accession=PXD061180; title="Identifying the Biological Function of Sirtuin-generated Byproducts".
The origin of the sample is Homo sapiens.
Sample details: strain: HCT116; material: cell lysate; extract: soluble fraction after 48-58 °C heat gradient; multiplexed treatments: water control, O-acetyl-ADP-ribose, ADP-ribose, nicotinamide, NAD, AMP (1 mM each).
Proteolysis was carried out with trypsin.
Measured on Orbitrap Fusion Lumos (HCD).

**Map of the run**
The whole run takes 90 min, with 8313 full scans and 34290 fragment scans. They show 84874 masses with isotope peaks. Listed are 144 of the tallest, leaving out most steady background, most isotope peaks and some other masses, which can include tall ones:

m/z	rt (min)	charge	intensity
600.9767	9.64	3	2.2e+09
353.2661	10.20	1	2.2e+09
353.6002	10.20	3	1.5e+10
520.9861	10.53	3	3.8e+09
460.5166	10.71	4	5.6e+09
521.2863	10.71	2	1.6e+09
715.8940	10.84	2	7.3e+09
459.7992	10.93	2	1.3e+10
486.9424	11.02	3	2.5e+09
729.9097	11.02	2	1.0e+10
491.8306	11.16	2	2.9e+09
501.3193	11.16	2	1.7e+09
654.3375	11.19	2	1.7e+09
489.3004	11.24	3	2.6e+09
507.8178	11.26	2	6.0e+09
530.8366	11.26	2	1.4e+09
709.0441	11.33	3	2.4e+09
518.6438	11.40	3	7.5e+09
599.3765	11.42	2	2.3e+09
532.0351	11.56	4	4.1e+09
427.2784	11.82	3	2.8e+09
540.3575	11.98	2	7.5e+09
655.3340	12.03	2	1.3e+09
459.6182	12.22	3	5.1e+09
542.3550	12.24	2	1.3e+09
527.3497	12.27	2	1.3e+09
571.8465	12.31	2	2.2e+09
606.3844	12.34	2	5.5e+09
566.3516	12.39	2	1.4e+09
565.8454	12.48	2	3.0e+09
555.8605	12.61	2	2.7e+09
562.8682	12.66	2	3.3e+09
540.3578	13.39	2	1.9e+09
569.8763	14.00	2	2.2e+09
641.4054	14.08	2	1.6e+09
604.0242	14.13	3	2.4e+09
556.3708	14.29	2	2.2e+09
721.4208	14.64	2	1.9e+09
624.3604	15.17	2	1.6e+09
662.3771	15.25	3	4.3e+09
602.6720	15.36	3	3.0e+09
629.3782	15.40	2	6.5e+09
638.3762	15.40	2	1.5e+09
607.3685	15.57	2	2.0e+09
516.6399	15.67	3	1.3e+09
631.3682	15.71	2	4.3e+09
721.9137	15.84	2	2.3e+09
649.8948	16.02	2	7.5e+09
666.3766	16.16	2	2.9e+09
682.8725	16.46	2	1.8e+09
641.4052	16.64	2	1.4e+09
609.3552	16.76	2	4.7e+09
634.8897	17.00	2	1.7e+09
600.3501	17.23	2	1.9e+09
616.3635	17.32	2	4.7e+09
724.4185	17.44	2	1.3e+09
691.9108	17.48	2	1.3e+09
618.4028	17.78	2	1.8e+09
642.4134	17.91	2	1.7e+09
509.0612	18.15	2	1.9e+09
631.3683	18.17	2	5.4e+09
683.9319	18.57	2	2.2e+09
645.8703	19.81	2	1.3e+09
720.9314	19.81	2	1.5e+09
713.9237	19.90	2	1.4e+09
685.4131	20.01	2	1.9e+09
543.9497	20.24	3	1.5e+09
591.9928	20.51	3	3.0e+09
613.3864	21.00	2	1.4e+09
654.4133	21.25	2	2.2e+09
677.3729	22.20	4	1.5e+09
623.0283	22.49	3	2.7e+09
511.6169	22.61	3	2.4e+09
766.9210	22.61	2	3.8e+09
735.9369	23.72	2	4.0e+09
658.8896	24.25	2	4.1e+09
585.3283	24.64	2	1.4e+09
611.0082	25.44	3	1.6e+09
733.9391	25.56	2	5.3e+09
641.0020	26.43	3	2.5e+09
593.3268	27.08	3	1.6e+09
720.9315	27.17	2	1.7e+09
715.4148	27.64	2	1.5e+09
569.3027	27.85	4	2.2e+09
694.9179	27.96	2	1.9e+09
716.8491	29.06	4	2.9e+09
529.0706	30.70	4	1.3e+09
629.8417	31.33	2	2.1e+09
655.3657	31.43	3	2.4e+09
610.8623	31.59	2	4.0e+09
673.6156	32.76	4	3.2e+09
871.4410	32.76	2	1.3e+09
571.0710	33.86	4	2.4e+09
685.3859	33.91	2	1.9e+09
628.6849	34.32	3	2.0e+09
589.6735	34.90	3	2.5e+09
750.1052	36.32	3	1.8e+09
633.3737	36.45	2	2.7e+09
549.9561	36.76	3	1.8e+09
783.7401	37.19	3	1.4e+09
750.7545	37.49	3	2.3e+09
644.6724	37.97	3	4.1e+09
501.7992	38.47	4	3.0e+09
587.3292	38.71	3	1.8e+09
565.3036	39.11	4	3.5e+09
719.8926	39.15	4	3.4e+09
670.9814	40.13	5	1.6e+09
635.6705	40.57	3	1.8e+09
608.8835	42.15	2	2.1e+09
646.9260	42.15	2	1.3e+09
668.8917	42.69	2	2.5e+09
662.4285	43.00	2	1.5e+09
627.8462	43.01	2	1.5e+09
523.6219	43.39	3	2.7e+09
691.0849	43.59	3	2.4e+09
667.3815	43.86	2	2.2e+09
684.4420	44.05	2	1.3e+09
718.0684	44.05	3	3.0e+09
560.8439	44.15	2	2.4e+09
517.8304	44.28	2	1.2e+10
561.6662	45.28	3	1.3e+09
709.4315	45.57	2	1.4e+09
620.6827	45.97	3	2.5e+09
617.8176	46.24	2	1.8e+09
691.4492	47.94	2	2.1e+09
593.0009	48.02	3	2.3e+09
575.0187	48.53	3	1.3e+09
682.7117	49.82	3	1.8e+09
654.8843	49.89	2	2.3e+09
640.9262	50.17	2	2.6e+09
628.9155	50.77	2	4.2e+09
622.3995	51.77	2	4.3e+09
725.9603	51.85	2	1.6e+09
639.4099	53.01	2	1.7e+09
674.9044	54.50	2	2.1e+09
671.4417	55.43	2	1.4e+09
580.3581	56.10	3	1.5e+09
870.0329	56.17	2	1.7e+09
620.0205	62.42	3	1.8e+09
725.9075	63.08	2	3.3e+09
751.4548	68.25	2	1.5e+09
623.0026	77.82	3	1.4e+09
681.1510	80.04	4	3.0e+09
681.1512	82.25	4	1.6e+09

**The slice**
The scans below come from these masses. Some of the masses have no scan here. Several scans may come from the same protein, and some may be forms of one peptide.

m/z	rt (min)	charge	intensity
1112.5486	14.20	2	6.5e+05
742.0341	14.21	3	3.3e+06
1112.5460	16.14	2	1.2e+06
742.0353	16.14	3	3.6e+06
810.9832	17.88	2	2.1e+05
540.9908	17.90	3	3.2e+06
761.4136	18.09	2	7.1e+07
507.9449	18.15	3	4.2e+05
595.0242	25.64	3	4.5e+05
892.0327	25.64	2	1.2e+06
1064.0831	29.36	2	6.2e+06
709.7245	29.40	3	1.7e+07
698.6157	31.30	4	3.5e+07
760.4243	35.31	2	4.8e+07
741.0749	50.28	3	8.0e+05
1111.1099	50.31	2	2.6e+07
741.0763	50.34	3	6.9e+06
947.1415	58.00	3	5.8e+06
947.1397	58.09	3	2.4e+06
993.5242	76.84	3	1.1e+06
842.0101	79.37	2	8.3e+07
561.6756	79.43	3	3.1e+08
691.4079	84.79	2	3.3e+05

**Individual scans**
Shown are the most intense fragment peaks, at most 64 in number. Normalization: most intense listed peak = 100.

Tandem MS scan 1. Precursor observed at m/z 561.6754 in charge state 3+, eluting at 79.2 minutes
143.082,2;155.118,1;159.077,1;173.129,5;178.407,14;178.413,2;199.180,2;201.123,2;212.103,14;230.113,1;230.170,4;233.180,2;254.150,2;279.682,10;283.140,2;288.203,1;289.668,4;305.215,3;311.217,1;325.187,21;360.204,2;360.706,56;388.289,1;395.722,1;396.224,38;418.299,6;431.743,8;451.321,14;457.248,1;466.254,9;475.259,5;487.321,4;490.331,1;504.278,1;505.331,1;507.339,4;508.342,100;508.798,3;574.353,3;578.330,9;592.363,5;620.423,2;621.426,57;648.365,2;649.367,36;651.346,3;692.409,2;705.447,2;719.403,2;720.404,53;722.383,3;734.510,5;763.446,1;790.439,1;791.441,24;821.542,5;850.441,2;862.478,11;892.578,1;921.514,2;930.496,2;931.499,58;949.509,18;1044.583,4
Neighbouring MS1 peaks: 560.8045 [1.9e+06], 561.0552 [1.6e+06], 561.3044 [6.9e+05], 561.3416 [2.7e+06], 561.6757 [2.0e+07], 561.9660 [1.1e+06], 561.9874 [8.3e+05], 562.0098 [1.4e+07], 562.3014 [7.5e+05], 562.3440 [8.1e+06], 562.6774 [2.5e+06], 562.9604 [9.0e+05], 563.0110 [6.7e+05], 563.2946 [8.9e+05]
Interpretation: [TMTpro]-LC[Carbamidomethyl]AAAASILGK[TMTpro]
Assignment confidence: 0.99
Lower-ranked matches: nothing close
Source protein: D-dopachrome decarboxylase (DDT, P30046) (or a close relative)
Peak identities:
- y1, 451.321
- y2, 508.342
- y3, 621.426
- y3^2+, 311.217
- y4, 734.510
- y5, 821.542
- y6, 892.578
- b1, 418.299
- b2, 578.330
- b3, 649.367
- b4, 720.404
- b5, 791.441
- b6, 862.478
- b7, 949.509
- y2-H2O, 490.331
- b7-H2O, 931.499
- b8-H2O, 1044.583
- a4, 692.409
- a5, 763.446
- a7, 921.514
- AA internal, 143.082
- AS internal, 159.077
- SI-CO internal, 173.129
- SI internal, 201.123
- AAS-H2O internal, 212.103
- AAS internal, 230.113
- cleaved tag, 305.215

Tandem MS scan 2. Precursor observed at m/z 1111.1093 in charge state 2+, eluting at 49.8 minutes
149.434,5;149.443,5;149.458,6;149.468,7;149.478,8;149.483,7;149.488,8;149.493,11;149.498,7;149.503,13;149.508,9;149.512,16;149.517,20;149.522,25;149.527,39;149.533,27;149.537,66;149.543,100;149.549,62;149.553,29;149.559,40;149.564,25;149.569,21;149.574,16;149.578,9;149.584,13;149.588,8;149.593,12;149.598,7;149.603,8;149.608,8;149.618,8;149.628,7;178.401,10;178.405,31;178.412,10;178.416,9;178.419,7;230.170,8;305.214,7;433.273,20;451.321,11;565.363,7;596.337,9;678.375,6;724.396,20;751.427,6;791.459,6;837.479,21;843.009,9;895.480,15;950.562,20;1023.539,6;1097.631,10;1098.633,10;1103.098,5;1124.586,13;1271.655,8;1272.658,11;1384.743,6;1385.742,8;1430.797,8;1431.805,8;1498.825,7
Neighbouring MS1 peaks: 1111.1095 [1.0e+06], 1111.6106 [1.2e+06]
Interpretation: [TMTpro]-QYQLLFTQGSGENK[TMTpro]
Assignment confidence: 0.99
Lower-ranked matches: nothing close
Source protein: Signal peptide peptidase (HM13, Q8TCT9)
Peak identities:
- y1, 451.321
- y2, 565.363
- y4, 751.427
- y6, 895.480
- y7, 1023.539
- y8, 1124.586
- y9, 1271.655
- y10, 1384.743
- b1, 433.273
- b2, 596.337
- b3, 724.396
- b4, 837.479
- b5, 950.562
- b6, 1097.631
- cleaved tag, 305.214
- b6 isotope, 1098.633
- y9 isotope, 1272.658
- y10 isotope, 1385.742

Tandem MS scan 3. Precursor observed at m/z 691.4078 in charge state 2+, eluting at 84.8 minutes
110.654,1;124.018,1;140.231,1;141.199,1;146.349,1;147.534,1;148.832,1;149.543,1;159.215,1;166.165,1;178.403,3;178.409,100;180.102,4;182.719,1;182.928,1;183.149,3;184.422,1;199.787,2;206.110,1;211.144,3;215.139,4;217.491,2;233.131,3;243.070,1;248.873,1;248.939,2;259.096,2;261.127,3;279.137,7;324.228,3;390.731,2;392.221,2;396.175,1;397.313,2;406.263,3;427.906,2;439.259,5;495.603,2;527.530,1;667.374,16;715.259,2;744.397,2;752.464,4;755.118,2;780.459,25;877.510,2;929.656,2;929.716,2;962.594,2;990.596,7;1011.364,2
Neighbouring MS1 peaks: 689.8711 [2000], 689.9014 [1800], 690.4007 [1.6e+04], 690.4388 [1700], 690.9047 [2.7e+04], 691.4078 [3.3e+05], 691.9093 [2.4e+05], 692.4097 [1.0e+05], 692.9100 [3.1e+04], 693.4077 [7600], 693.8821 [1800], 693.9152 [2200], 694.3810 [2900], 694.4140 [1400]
Interpretation: [TMTpro]-TFNLPLLM[Oxidation]L
Assignment confidence: 0.99
Lower-ranked matches: nothing close
Source protein: Histone deacetylase 2 (HDAC2, Q92769)
Peak identities:
- y2, 279.137
- y3, 392.221
- b1, 406.263
- b3, 667.374
- b4, 780.459
- b5, 877.510
- b6, 990.596
- y2-CH4SO, 215.139
- y2-H2O, 261.127
- a4, 752.464
- a6, 962.594
- LPL internal, 324.228

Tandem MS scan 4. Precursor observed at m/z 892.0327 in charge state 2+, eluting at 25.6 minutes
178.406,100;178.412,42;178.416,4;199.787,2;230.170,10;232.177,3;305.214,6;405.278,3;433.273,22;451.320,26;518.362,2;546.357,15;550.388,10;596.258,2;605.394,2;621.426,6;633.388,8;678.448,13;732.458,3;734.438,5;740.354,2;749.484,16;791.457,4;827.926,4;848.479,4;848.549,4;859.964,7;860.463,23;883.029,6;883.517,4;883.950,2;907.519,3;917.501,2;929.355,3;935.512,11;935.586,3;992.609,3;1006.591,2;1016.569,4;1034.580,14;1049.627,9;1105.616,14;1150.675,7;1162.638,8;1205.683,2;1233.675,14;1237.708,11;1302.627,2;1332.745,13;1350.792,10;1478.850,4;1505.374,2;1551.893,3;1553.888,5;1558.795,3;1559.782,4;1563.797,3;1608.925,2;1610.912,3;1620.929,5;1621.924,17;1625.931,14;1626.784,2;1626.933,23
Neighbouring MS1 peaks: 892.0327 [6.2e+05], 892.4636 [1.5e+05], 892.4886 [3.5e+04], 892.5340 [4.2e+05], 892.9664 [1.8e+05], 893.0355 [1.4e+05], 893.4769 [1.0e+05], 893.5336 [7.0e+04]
Interpretation: [TMTpro]-QLSTGGSVAGAVK[TMTpro]
Assignment confidence: 0.99
Lower-ranked matches: nothing close
Source protein: Histone deacetylase 2 (HDAC2, Q92769)
Peak identities:
- y1, 451.320
- y2, 550.388
- y3, 621.426
- y4, 678.448
- y5, 749.484
- y6, 848.549
- y7, 935.586
- y8, 992.609
- y9, 1049.627
- y10, 1150.675
- y11, 1237.708
- y12, 1350.792
- b1, 433.273
- b2, 546.357
- b3, 633.388
- b4, 734.438
- b5, 791.457
- b6, 848.479
- b7, 935.512
- b8, 1034.580
- b9, 1105.616
- b10, 1162.638
- b11, 1233.675
- b12, 1332.745
- y5-NH3, 732.458
- b7-H2O, 917.501
- b8-H2O, 1016.569
- a1, 405.278
- a2, 518.362
- a3, 605.394
- a7, 907.519
- a8, 1006.591
- a11, 1205.683
- parent-H2O^2+, 883.029
- parent-NH3^2+, 883.517
- cleaved tag, 305.214

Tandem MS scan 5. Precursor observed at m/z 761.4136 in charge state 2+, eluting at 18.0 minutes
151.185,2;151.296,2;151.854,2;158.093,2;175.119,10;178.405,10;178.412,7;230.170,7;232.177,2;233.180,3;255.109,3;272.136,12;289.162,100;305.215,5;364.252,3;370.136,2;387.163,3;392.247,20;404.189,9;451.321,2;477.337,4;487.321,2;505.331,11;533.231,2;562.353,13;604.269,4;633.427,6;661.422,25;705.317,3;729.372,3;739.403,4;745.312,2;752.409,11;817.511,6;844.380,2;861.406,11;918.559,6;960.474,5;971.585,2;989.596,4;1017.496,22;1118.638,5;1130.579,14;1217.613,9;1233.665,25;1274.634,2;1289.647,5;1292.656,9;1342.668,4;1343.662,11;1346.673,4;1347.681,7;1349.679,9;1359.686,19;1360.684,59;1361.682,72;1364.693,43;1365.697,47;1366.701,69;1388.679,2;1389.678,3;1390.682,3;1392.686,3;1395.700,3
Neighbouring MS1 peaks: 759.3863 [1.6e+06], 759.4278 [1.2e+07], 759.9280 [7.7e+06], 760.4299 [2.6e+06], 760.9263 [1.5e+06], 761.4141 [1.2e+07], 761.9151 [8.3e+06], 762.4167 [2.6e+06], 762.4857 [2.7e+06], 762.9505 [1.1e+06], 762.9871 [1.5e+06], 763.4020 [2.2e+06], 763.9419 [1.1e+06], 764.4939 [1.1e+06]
Interpretation: [TMTpro]-SIGVVGTAEDNR
Assignment confidence: 0.99
Lower-ranked matches: nothing close
Source protein: D-dopachrome decarboxylase (DDT, P30046) (or a close relative)
Peak identities:
- y1, 175.119
- y2, 289.162
- y3, 404.189
- y4, 533.231
- y5, 604.269
- y6, 705.317
- y8, 861.406
- y9, 960.474
- y10, 1017.496
- y11, 1130.579
- b1, 392.247
- b2, 505.331
- b3, 562.353
- b4, 661.422
- b6, 817.511
- b7, 918.559
- b8, 989.596
- b9, 1118.638
- b10, 1233.665
- y1-NH3, 158.093
- y2-NH3, 272.136
- y3-NH3, 387.163
- y7-NH3, 745.312
- y8-NH3, 844.380
- b2-H2O, 487.321
- b8-H2O, 971.585
- a1, 364.252
- a2, 477.337
- a4, 633.427
- parent-H2O^2+, 752.409
- cleaved tag, 305.215

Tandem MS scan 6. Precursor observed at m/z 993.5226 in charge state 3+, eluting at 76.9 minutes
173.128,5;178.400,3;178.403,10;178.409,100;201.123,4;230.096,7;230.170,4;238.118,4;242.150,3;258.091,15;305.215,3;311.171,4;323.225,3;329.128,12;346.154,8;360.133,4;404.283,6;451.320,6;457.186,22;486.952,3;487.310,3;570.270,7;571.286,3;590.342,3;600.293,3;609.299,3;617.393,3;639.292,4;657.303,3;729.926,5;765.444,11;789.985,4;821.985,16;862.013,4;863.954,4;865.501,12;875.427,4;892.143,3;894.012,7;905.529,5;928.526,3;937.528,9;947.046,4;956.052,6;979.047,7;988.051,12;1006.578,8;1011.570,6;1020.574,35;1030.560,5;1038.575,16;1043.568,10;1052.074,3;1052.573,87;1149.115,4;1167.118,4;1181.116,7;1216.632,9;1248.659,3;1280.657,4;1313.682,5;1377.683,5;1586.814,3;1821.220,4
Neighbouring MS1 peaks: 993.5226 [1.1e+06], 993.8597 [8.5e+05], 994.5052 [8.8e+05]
Interpretation: [TMTpro]-VNVTVRPGLAM[Oxidation]ALSGSTEPC[Carbamidomethyl]AQLSIS
Assignment confidence: 0.80
Lower-ranked matches: [TMTpro]-VNVTVRP[Oxidation]GLAMALSGSTEPC[Carbamidomethyl]AQLSIS (0.15)
The fragments leave the site open.
Source protein: D-dopachrome decarboxylase (DDT, P30046) (or a close relative)
Peak identities (best match):
- y8, 875.427
- b1, 404.283
- b3, 617.393
- b6^2+, 487.310
- b11^2+, 729.926
- b12^2+, 765.444
- b13^2+, 821.985
- b14^2+, 865.501
- b15^2+, 894.012
- b16^2+, 937.528
- b17^2+, 988.051
- b18^2+, 1052.573
- b20^2+, 1181.116
- b21^2+, 1216.632
- b22^2+, 1280.657
- y2-H2O, 201.123
- b16-H2O^2+, 928.526
- b17-H2O^2+, 979.047
- b18-H2O^2+, 1043.568
- GLA internal, 242.150
- PC[Carbamidomethyl]A internal, 329.128
- C[Carbamidomethyl]AQ internal, 360.133
- PC[Carbamidomethyl]AQ internal, 457.186
- PC[Carbamidomethyl]AQL internal, 570.270
- PC[Carbamidomethyl]AQLS internal, 657.303
- cleaved tag, 305.215

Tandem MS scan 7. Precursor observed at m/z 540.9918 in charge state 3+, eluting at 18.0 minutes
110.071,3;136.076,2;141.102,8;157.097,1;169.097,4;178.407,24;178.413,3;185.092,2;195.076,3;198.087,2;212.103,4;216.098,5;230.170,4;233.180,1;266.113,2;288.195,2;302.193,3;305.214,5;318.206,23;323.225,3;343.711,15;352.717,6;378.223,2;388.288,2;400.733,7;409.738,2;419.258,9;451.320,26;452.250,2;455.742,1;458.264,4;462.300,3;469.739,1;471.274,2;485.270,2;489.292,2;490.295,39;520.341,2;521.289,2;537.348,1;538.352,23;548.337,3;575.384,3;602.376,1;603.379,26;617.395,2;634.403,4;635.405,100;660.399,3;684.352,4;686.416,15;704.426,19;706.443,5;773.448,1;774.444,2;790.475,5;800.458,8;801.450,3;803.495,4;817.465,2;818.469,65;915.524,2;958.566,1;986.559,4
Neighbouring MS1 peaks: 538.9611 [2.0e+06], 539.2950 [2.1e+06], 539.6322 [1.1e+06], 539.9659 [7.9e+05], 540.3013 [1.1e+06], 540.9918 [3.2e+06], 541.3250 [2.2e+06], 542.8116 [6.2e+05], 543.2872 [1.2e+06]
Interpretation: [TMTpro]-NALTNPAPSK[TMTpro]
Assignment confidence: 0.99
Lower-ranked matches: nothing close
Source protein: Mitochondrial antiviral-signaling protein (MAVS, Q7Z434)
Peak identities:
- y1, 451.320
- y2, 538.352
- y3, 635.405
- y3^2+, 318.206
- y4, 706.443
- y5, 803.495
- b1, 419.258
- b2, 490.295
- b3, 603.379
- b4, 704.426
- b5, 818.469
- b6, 915.524
- b7, 986.559
- y2-H2O, 520.341
- y3-H2O, 617.395
- b4-H2O, 686.416
- b5-H2O, 800.458
- b5-NH3, 801.450
- a2, 462.300
- a3, 575.384
- a5, 790.475
- a7, 958.566
- PA-CO internal, 141.102
- PS-CO internal, 157.097
- PA internal, 169.097
- PS internal, 185.092
- TN-H2O internal, 198.087
- NP internal, 212.103
- TN internal, 216.098
- cleaved tag, 305.214

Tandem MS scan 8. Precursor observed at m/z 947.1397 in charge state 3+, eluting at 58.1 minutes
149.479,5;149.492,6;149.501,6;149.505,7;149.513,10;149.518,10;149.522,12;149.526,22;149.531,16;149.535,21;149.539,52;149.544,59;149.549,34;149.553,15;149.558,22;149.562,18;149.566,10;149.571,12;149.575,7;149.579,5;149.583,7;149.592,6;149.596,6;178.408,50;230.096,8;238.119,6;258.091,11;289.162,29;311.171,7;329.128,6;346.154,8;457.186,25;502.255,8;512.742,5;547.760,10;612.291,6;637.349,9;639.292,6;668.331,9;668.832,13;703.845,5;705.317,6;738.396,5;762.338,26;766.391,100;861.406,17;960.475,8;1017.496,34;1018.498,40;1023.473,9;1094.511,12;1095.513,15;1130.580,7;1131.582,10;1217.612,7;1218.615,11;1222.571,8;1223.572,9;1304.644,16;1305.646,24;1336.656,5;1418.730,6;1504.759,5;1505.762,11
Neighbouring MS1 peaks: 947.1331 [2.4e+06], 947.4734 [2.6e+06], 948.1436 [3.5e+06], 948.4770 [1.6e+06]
Relative to scan 5, this peptide measures about 1317.58 Da heavier. Recurring here: that scan's y2, y6, y8, y9, y10 and y11.
Interpretation: [TMTpro]-SGSTEPC[Carbamidomethyl]AQLSISSIGVVGTAEDNR
Assignment confidence: 0.99
Lower-ranked matches: nothing close
Source protein: D-dopachrome decarboxylase (DDT, P30046) (or a close relative)
Peak identities:
- y2, 289.162
- y6, 705.317
- y7, 762.338
- y8, 861.406
- y9, 960.475
- y10, 1017.496
- y11, 1130.580
- y12, 1217.612
- y13, 1304.644
- y15, 1504.759
- b4, 637.349
- b5, 766.391
- b7, 1023.473
- b8, 1094.511
- b9, 1222.571
- a5, 738.396
- PC[Carbamidomethyl]A internal, 329.128
- PC[Carbamidomethyl]AQ internal, 457.186
- y10 isotope, 1018.498
- b8 isotope, 1095.513
- b9 isotope, 1223.572
- y13 isotope, 1305.646

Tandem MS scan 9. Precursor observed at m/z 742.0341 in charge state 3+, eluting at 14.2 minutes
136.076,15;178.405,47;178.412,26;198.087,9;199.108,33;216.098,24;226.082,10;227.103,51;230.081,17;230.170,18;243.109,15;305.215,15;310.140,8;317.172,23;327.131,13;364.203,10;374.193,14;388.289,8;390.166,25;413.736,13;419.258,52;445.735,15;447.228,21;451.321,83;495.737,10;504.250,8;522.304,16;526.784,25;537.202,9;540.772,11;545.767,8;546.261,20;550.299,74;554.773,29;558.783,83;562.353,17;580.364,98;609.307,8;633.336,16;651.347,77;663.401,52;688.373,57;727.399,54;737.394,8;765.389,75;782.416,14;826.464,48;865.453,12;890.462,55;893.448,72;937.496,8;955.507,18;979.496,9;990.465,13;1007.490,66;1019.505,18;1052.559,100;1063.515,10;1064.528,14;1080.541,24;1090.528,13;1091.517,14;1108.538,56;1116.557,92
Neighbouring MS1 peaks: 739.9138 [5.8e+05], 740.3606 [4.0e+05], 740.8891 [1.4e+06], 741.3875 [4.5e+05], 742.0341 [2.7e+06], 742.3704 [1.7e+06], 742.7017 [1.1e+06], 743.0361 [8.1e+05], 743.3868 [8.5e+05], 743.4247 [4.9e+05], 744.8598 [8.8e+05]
Interpretation: [TMTpro]-NMTNQNTPEYM[Oxidation]EK[TMTpro]
Assignment confidence: 0.99
Lower-ranked matches: nothing close
Source protein: Histone deacetylase 2 (HDAC2, Q92769)
Peak identities:
- y1, 451.321
- y2, 580.364
- y3, 727.399
- y3^2+, 364.203
- y4, 890.462
- y4^2+, 445.735
- y5, 1019.505
- y6, 1116.557
- y6^2+, 558.783
- y7^2+, 609.307
- b1, 419.258
- b2, 550.299
- b3, 651.347
- b4, 765.389
- b5, 893.448
- b6, 1007.490
- b7, 1108.538
- y2-H2O, 562.353
- y3-CH4SO, 663.401
- y4-CH4SO, 826.464
- y4-CH4SO^2+, 413.736
- y5-CH4SO, 955.507
- y6-CH4SO, 1052.559
- y6-CH4SO^2+, 526.784
- b3-H2O, 633.336
- b6-NH3, 990.465
- b7-H2O, 1090.528
- b7-NH3, 1091.517
- a2, 522.304
- a4, 737.394
- a5, 865.453
- a6, 979.496
- a7, 1080.541
- TN-H2O internal, 198.087
- TP internal, 199.108
- TN internal, 216.098
- PE internal, 227.103
- NQ internal, 243.109
- PEY internal, 390.166
- PEYM[Oxidation] internal, 537.202
- immonium Y, 136.076
- cleaved tag, 305.215

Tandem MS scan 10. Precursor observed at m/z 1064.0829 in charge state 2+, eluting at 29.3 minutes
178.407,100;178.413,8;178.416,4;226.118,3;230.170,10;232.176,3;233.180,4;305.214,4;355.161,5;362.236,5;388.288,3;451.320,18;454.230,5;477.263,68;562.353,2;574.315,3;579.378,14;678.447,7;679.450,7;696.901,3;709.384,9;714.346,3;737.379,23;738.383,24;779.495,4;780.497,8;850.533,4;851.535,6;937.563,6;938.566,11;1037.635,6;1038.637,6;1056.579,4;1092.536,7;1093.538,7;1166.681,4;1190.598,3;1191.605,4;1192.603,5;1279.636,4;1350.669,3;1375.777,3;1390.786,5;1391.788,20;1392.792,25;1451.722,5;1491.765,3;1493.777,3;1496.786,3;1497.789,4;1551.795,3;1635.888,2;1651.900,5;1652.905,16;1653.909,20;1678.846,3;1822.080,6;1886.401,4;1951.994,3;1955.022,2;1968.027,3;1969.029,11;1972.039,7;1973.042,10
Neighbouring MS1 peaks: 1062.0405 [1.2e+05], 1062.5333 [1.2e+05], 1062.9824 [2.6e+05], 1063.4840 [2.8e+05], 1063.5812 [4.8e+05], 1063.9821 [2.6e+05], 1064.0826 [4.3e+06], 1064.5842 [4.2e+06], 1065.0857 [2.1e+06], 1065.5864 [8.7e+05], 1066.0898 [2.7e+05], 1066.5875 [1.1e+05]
Interpretation: [TMTpro]-GDPYPQEVSATVQK[TMTpro]
Assignment confidence: 0.99
Lower-ranked matches: nothing close
Source protein: Ferrochelatase, mitochondrial (FECH, P22830)
Peak identities:
- y1, 451.320
- y2, 579.378
- y3, 678.447
- y4, 779.495
- y5, 850.533
- y6, 937.563
- y10, 1390.786
- b1, 362.236
- b2, 477.263
- b3, 574.315
- b4, 737.379
- b8, 1190.598
- y2-NH3, 562.353
- a4, 709.384
- PQE internal, 355.161
- PQEV internal, 454.230
- PYPQEV internal, 714.346
- cleaved tag, 305.214
- b8 isotope, 1191.605
- b8 2nd isotope, 1192.603

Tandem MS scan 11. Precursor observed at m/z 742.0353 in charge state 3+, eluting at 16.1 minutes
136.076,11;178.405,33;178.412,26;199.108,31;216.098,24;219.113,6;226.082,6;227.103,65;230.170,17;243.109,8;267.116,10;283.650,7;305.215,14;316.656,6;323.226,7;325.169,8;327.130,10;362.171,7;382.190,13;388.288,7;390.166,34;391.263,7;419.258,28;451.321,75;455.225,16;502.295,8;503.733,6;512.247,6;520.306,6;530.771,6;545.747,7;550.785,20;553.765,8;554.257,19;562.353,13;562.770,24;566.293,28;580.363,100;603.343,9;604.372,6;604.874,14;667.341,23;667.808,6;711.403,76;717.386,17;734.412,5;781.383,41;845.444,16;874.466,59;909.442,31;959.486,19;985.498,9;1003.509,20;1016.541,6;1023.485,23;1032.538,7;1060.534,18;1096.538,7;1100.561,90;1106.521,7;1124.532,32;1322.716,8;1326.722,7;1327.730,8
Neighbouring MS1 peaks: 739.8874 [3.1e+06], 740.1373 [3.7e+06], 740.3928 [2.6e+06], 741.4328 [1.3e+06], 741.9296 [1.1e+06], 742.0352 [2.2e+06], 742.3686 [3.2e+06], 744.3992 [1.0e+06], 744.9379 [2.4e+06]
Same precursor as scan 9, but 2 min later. A modification may sit on another residue here, which would move the fragments between the two sites. Recurring here: that scan's b1, y1 and y2.
Interpretation: [TMTpro]-NM[Oxidation]TNQNTPEYMEK[TMTpro]
Assignment confidence: 0.99
Lower-ranked matches: nothing close
Source protein: Histone deacetylase 2 (HDAC2, Q92769)
Peak identities:
- y1, 451.321
- y2, 580.363
- y3, 711.403
- y4, 874.466
- y5, 1003.509
- y6, 1100.561
- y6^2+, 550.785
- b1, 419.258
- b2, 566.293
- b3, 667.341
- b4, 781.383
- b5, 909.442
- b6, 1023.485
- b7, 1124.532
- y2-H2O, 562.353
- y5-H2O, 985.498
- b2-CH4SO, 502.295
- b3-CH4SO, 603.343
- b4-CH4SO, 717.386
- b5-CH4SO, 845.444
- b6-CH4SO, 959.486
- b7-CH4SO, 1060.534
- b7-H2O, 1106.521
- a1, 391.263
- a7, 1096.538
- TP internal, 199.108
- TN internal, 216.098
- PE internal, 227.103
- NQ internal, 243.109
- PEY internal, 390.166
- immonium Y, 136.076
- cleaved tag, 305.215

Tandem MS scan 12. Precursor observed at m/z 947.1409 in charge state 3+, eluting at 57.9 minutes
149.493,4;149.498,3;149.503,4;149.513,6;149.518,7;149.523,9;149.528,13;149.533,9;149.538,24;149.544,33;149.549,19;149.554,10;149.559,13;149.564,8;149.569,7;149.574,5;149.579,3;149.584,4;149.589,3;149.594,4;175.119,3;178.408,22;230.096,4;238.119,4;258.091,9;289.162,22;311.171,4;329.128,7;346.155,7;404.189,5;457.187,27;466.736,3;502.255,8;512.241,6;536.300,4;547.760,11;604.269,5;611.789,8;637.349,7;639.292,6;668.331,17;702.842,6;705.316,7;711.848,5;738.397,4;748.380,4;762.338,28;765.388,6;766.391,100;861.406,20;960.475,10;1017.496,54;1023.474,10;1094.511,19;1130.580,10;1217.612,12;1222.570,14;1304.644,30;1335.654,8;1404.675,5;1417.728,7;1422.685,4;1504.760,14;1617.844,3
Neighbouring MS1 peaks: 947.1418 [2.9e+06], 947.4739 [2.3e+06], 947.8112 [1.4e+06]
Same precursor as scan 8 and at about the same time. Recurring here: that scan's y7, y8, y9, y10, y11, y12, y13 and y15.
Interpretation: [TMTpro]-SGSTEPC[Carbamidomethyl]AQLSISSIGVVGTAEDNR
Assignment confidence: 0.99
Lower-ranked matches: nothing close
Source protein: D-dopachrome decarboxylase (DDT, P30046) (or a close relative)
Peak identities:
- y1, 175.119
- y2, 289.162
- y3, 404.189
- y5, 604.269
- y6, 705.316
- y7, 762.338
- y8, 861.406
- y9, 960.475
- y10, 1017.496
- y11, 1130.580
- y12, 1217.612
- y13, 1304.644
- y14, 1417.728
- y15, 1504.760
- y16, 1617.844
- b3, 536.300
- b4, 637.349
- b5, 766.391
- b7, 1023.474
- b8, 1094.511
- b9, 1222.570
- b10, 1335.654
- b11, 1422.685
- b5-H2O, 748.380
- b11-H2O, 1404.675
- a5, 738.397
- PC[Carbamidomethyl]-CO internal, 230.096
- PC[Carbamidomethyl] internal, 258.091
- PC[Carbamidomethyl]A internal, 329.128
- PC[Carbamidomethyl]AQ internal, 457.187

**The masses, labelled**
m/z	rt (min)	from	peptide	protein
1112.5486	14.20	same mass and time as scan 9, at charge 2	[TMTpro]-NMTNQNTPEYM[Oxidation]EK[TMTpro]	HDAC2
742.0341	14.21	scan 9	[TMTpro]-NMTNQNTPEYM[Oxidation]EK[TMTpro]	HDAC2
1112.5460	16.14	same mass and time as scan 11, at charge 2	[TMTpro]-NM[Oxidation]TNQNTPEYMEK[TMTpro]	HDAC2
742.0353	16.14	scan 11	[TMTpro]-NM[Oxidation]TNQNTPEYMEK[TMTpro]	HDAC2
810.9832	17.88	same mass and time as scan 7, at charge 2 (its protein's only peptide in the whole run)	[TMTpro]-NALTNPAPSK[TMTpro]	MAVS (rests on one peptide)
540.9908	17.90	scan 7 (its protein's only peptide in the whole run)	[TMTpro]-NALTNPAPSK[TMTpro]	MAVS (rests on one peptide)
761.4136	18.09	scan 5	[TMTpro]-SIGVVGTAEDNR	DDT (or a close relative)
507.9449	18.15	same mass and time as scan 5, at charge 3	[TMTpro]-SIGVVGTAEDNR	DDT (or a close relative)
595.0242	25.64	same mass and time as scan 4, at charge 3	[TMTpro]-QLSTGGSVAGAVK[TMTpro]	HDAC2
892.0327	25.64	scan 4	[TMTpro]-QLSTGGSVAGAVK[TMTpro]	HDAC2
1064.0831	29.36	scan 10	[TMTpro]-GDPYPQEVSATVQK[TMTpro]	FECH
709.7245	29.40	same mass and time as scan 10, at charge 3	[TMTpro]-GDPYPQEVSATVQK[TMTpro]	FECH
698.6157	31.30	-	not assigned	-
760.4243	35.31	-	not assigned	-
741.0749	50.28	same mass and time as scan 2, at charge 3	[TMTpro]-QYQLLFTQGSGENK[TMTpro]	HM13
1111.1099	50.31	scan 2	[TMTpro]-QYQLLFTQGSGENK[TMTpro]	HM13
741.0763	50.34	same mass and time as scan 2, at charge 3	[TMTpro]-QYQLLFTQGSGENK[TMTpro]	HM13
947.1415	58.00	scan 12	[TMTpro]-SGSTEPC[Carbamidomethyl]AQLSISSIGVVGTAEDNR	DDT (or a close relative)
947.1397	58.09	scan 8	[TMTpro]-SGSTEPC[Carbamidomethyl]AQLSISSIGVVGTAEDNR	DDT (or a close relative)
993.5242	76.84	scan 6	[TMTpro]-VNVTVRPGLAM[Oxidation]ALSGSTEPC[Carbamidomethyl]AQLSIS (site uncertain)	DDT (or a close relative)
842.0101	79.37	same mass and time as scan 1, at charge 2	[TMTpro]-LC[Carbamidomethyl]AAAASILGK[TMTpro]	DDT (or a close relative)
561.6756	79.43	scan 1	[TMTpro]-LC[Carbamidomethyl]AAAASILGK[TMTpro]	DDT (or a close relative)
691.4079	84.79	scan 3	[TMTpro]-TFNLPLLM[Oxidation]L	HDAC2

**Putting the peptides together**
- Scans 1, 5, 6, 8 and 12: 4 peptides of D-dopachrome decarboxylase (DDT, P30046). These scans cover residues 23-33 and 38-75 of its 118 residues. Each could also come from a close relative.
- Scans 3, 4, 9 and 11: 3 peptides of Histone deacetylase 2 (HDAC2, Q92769). These scans cover residues 112-124, 291-299 and 350-362 of its 488 residues.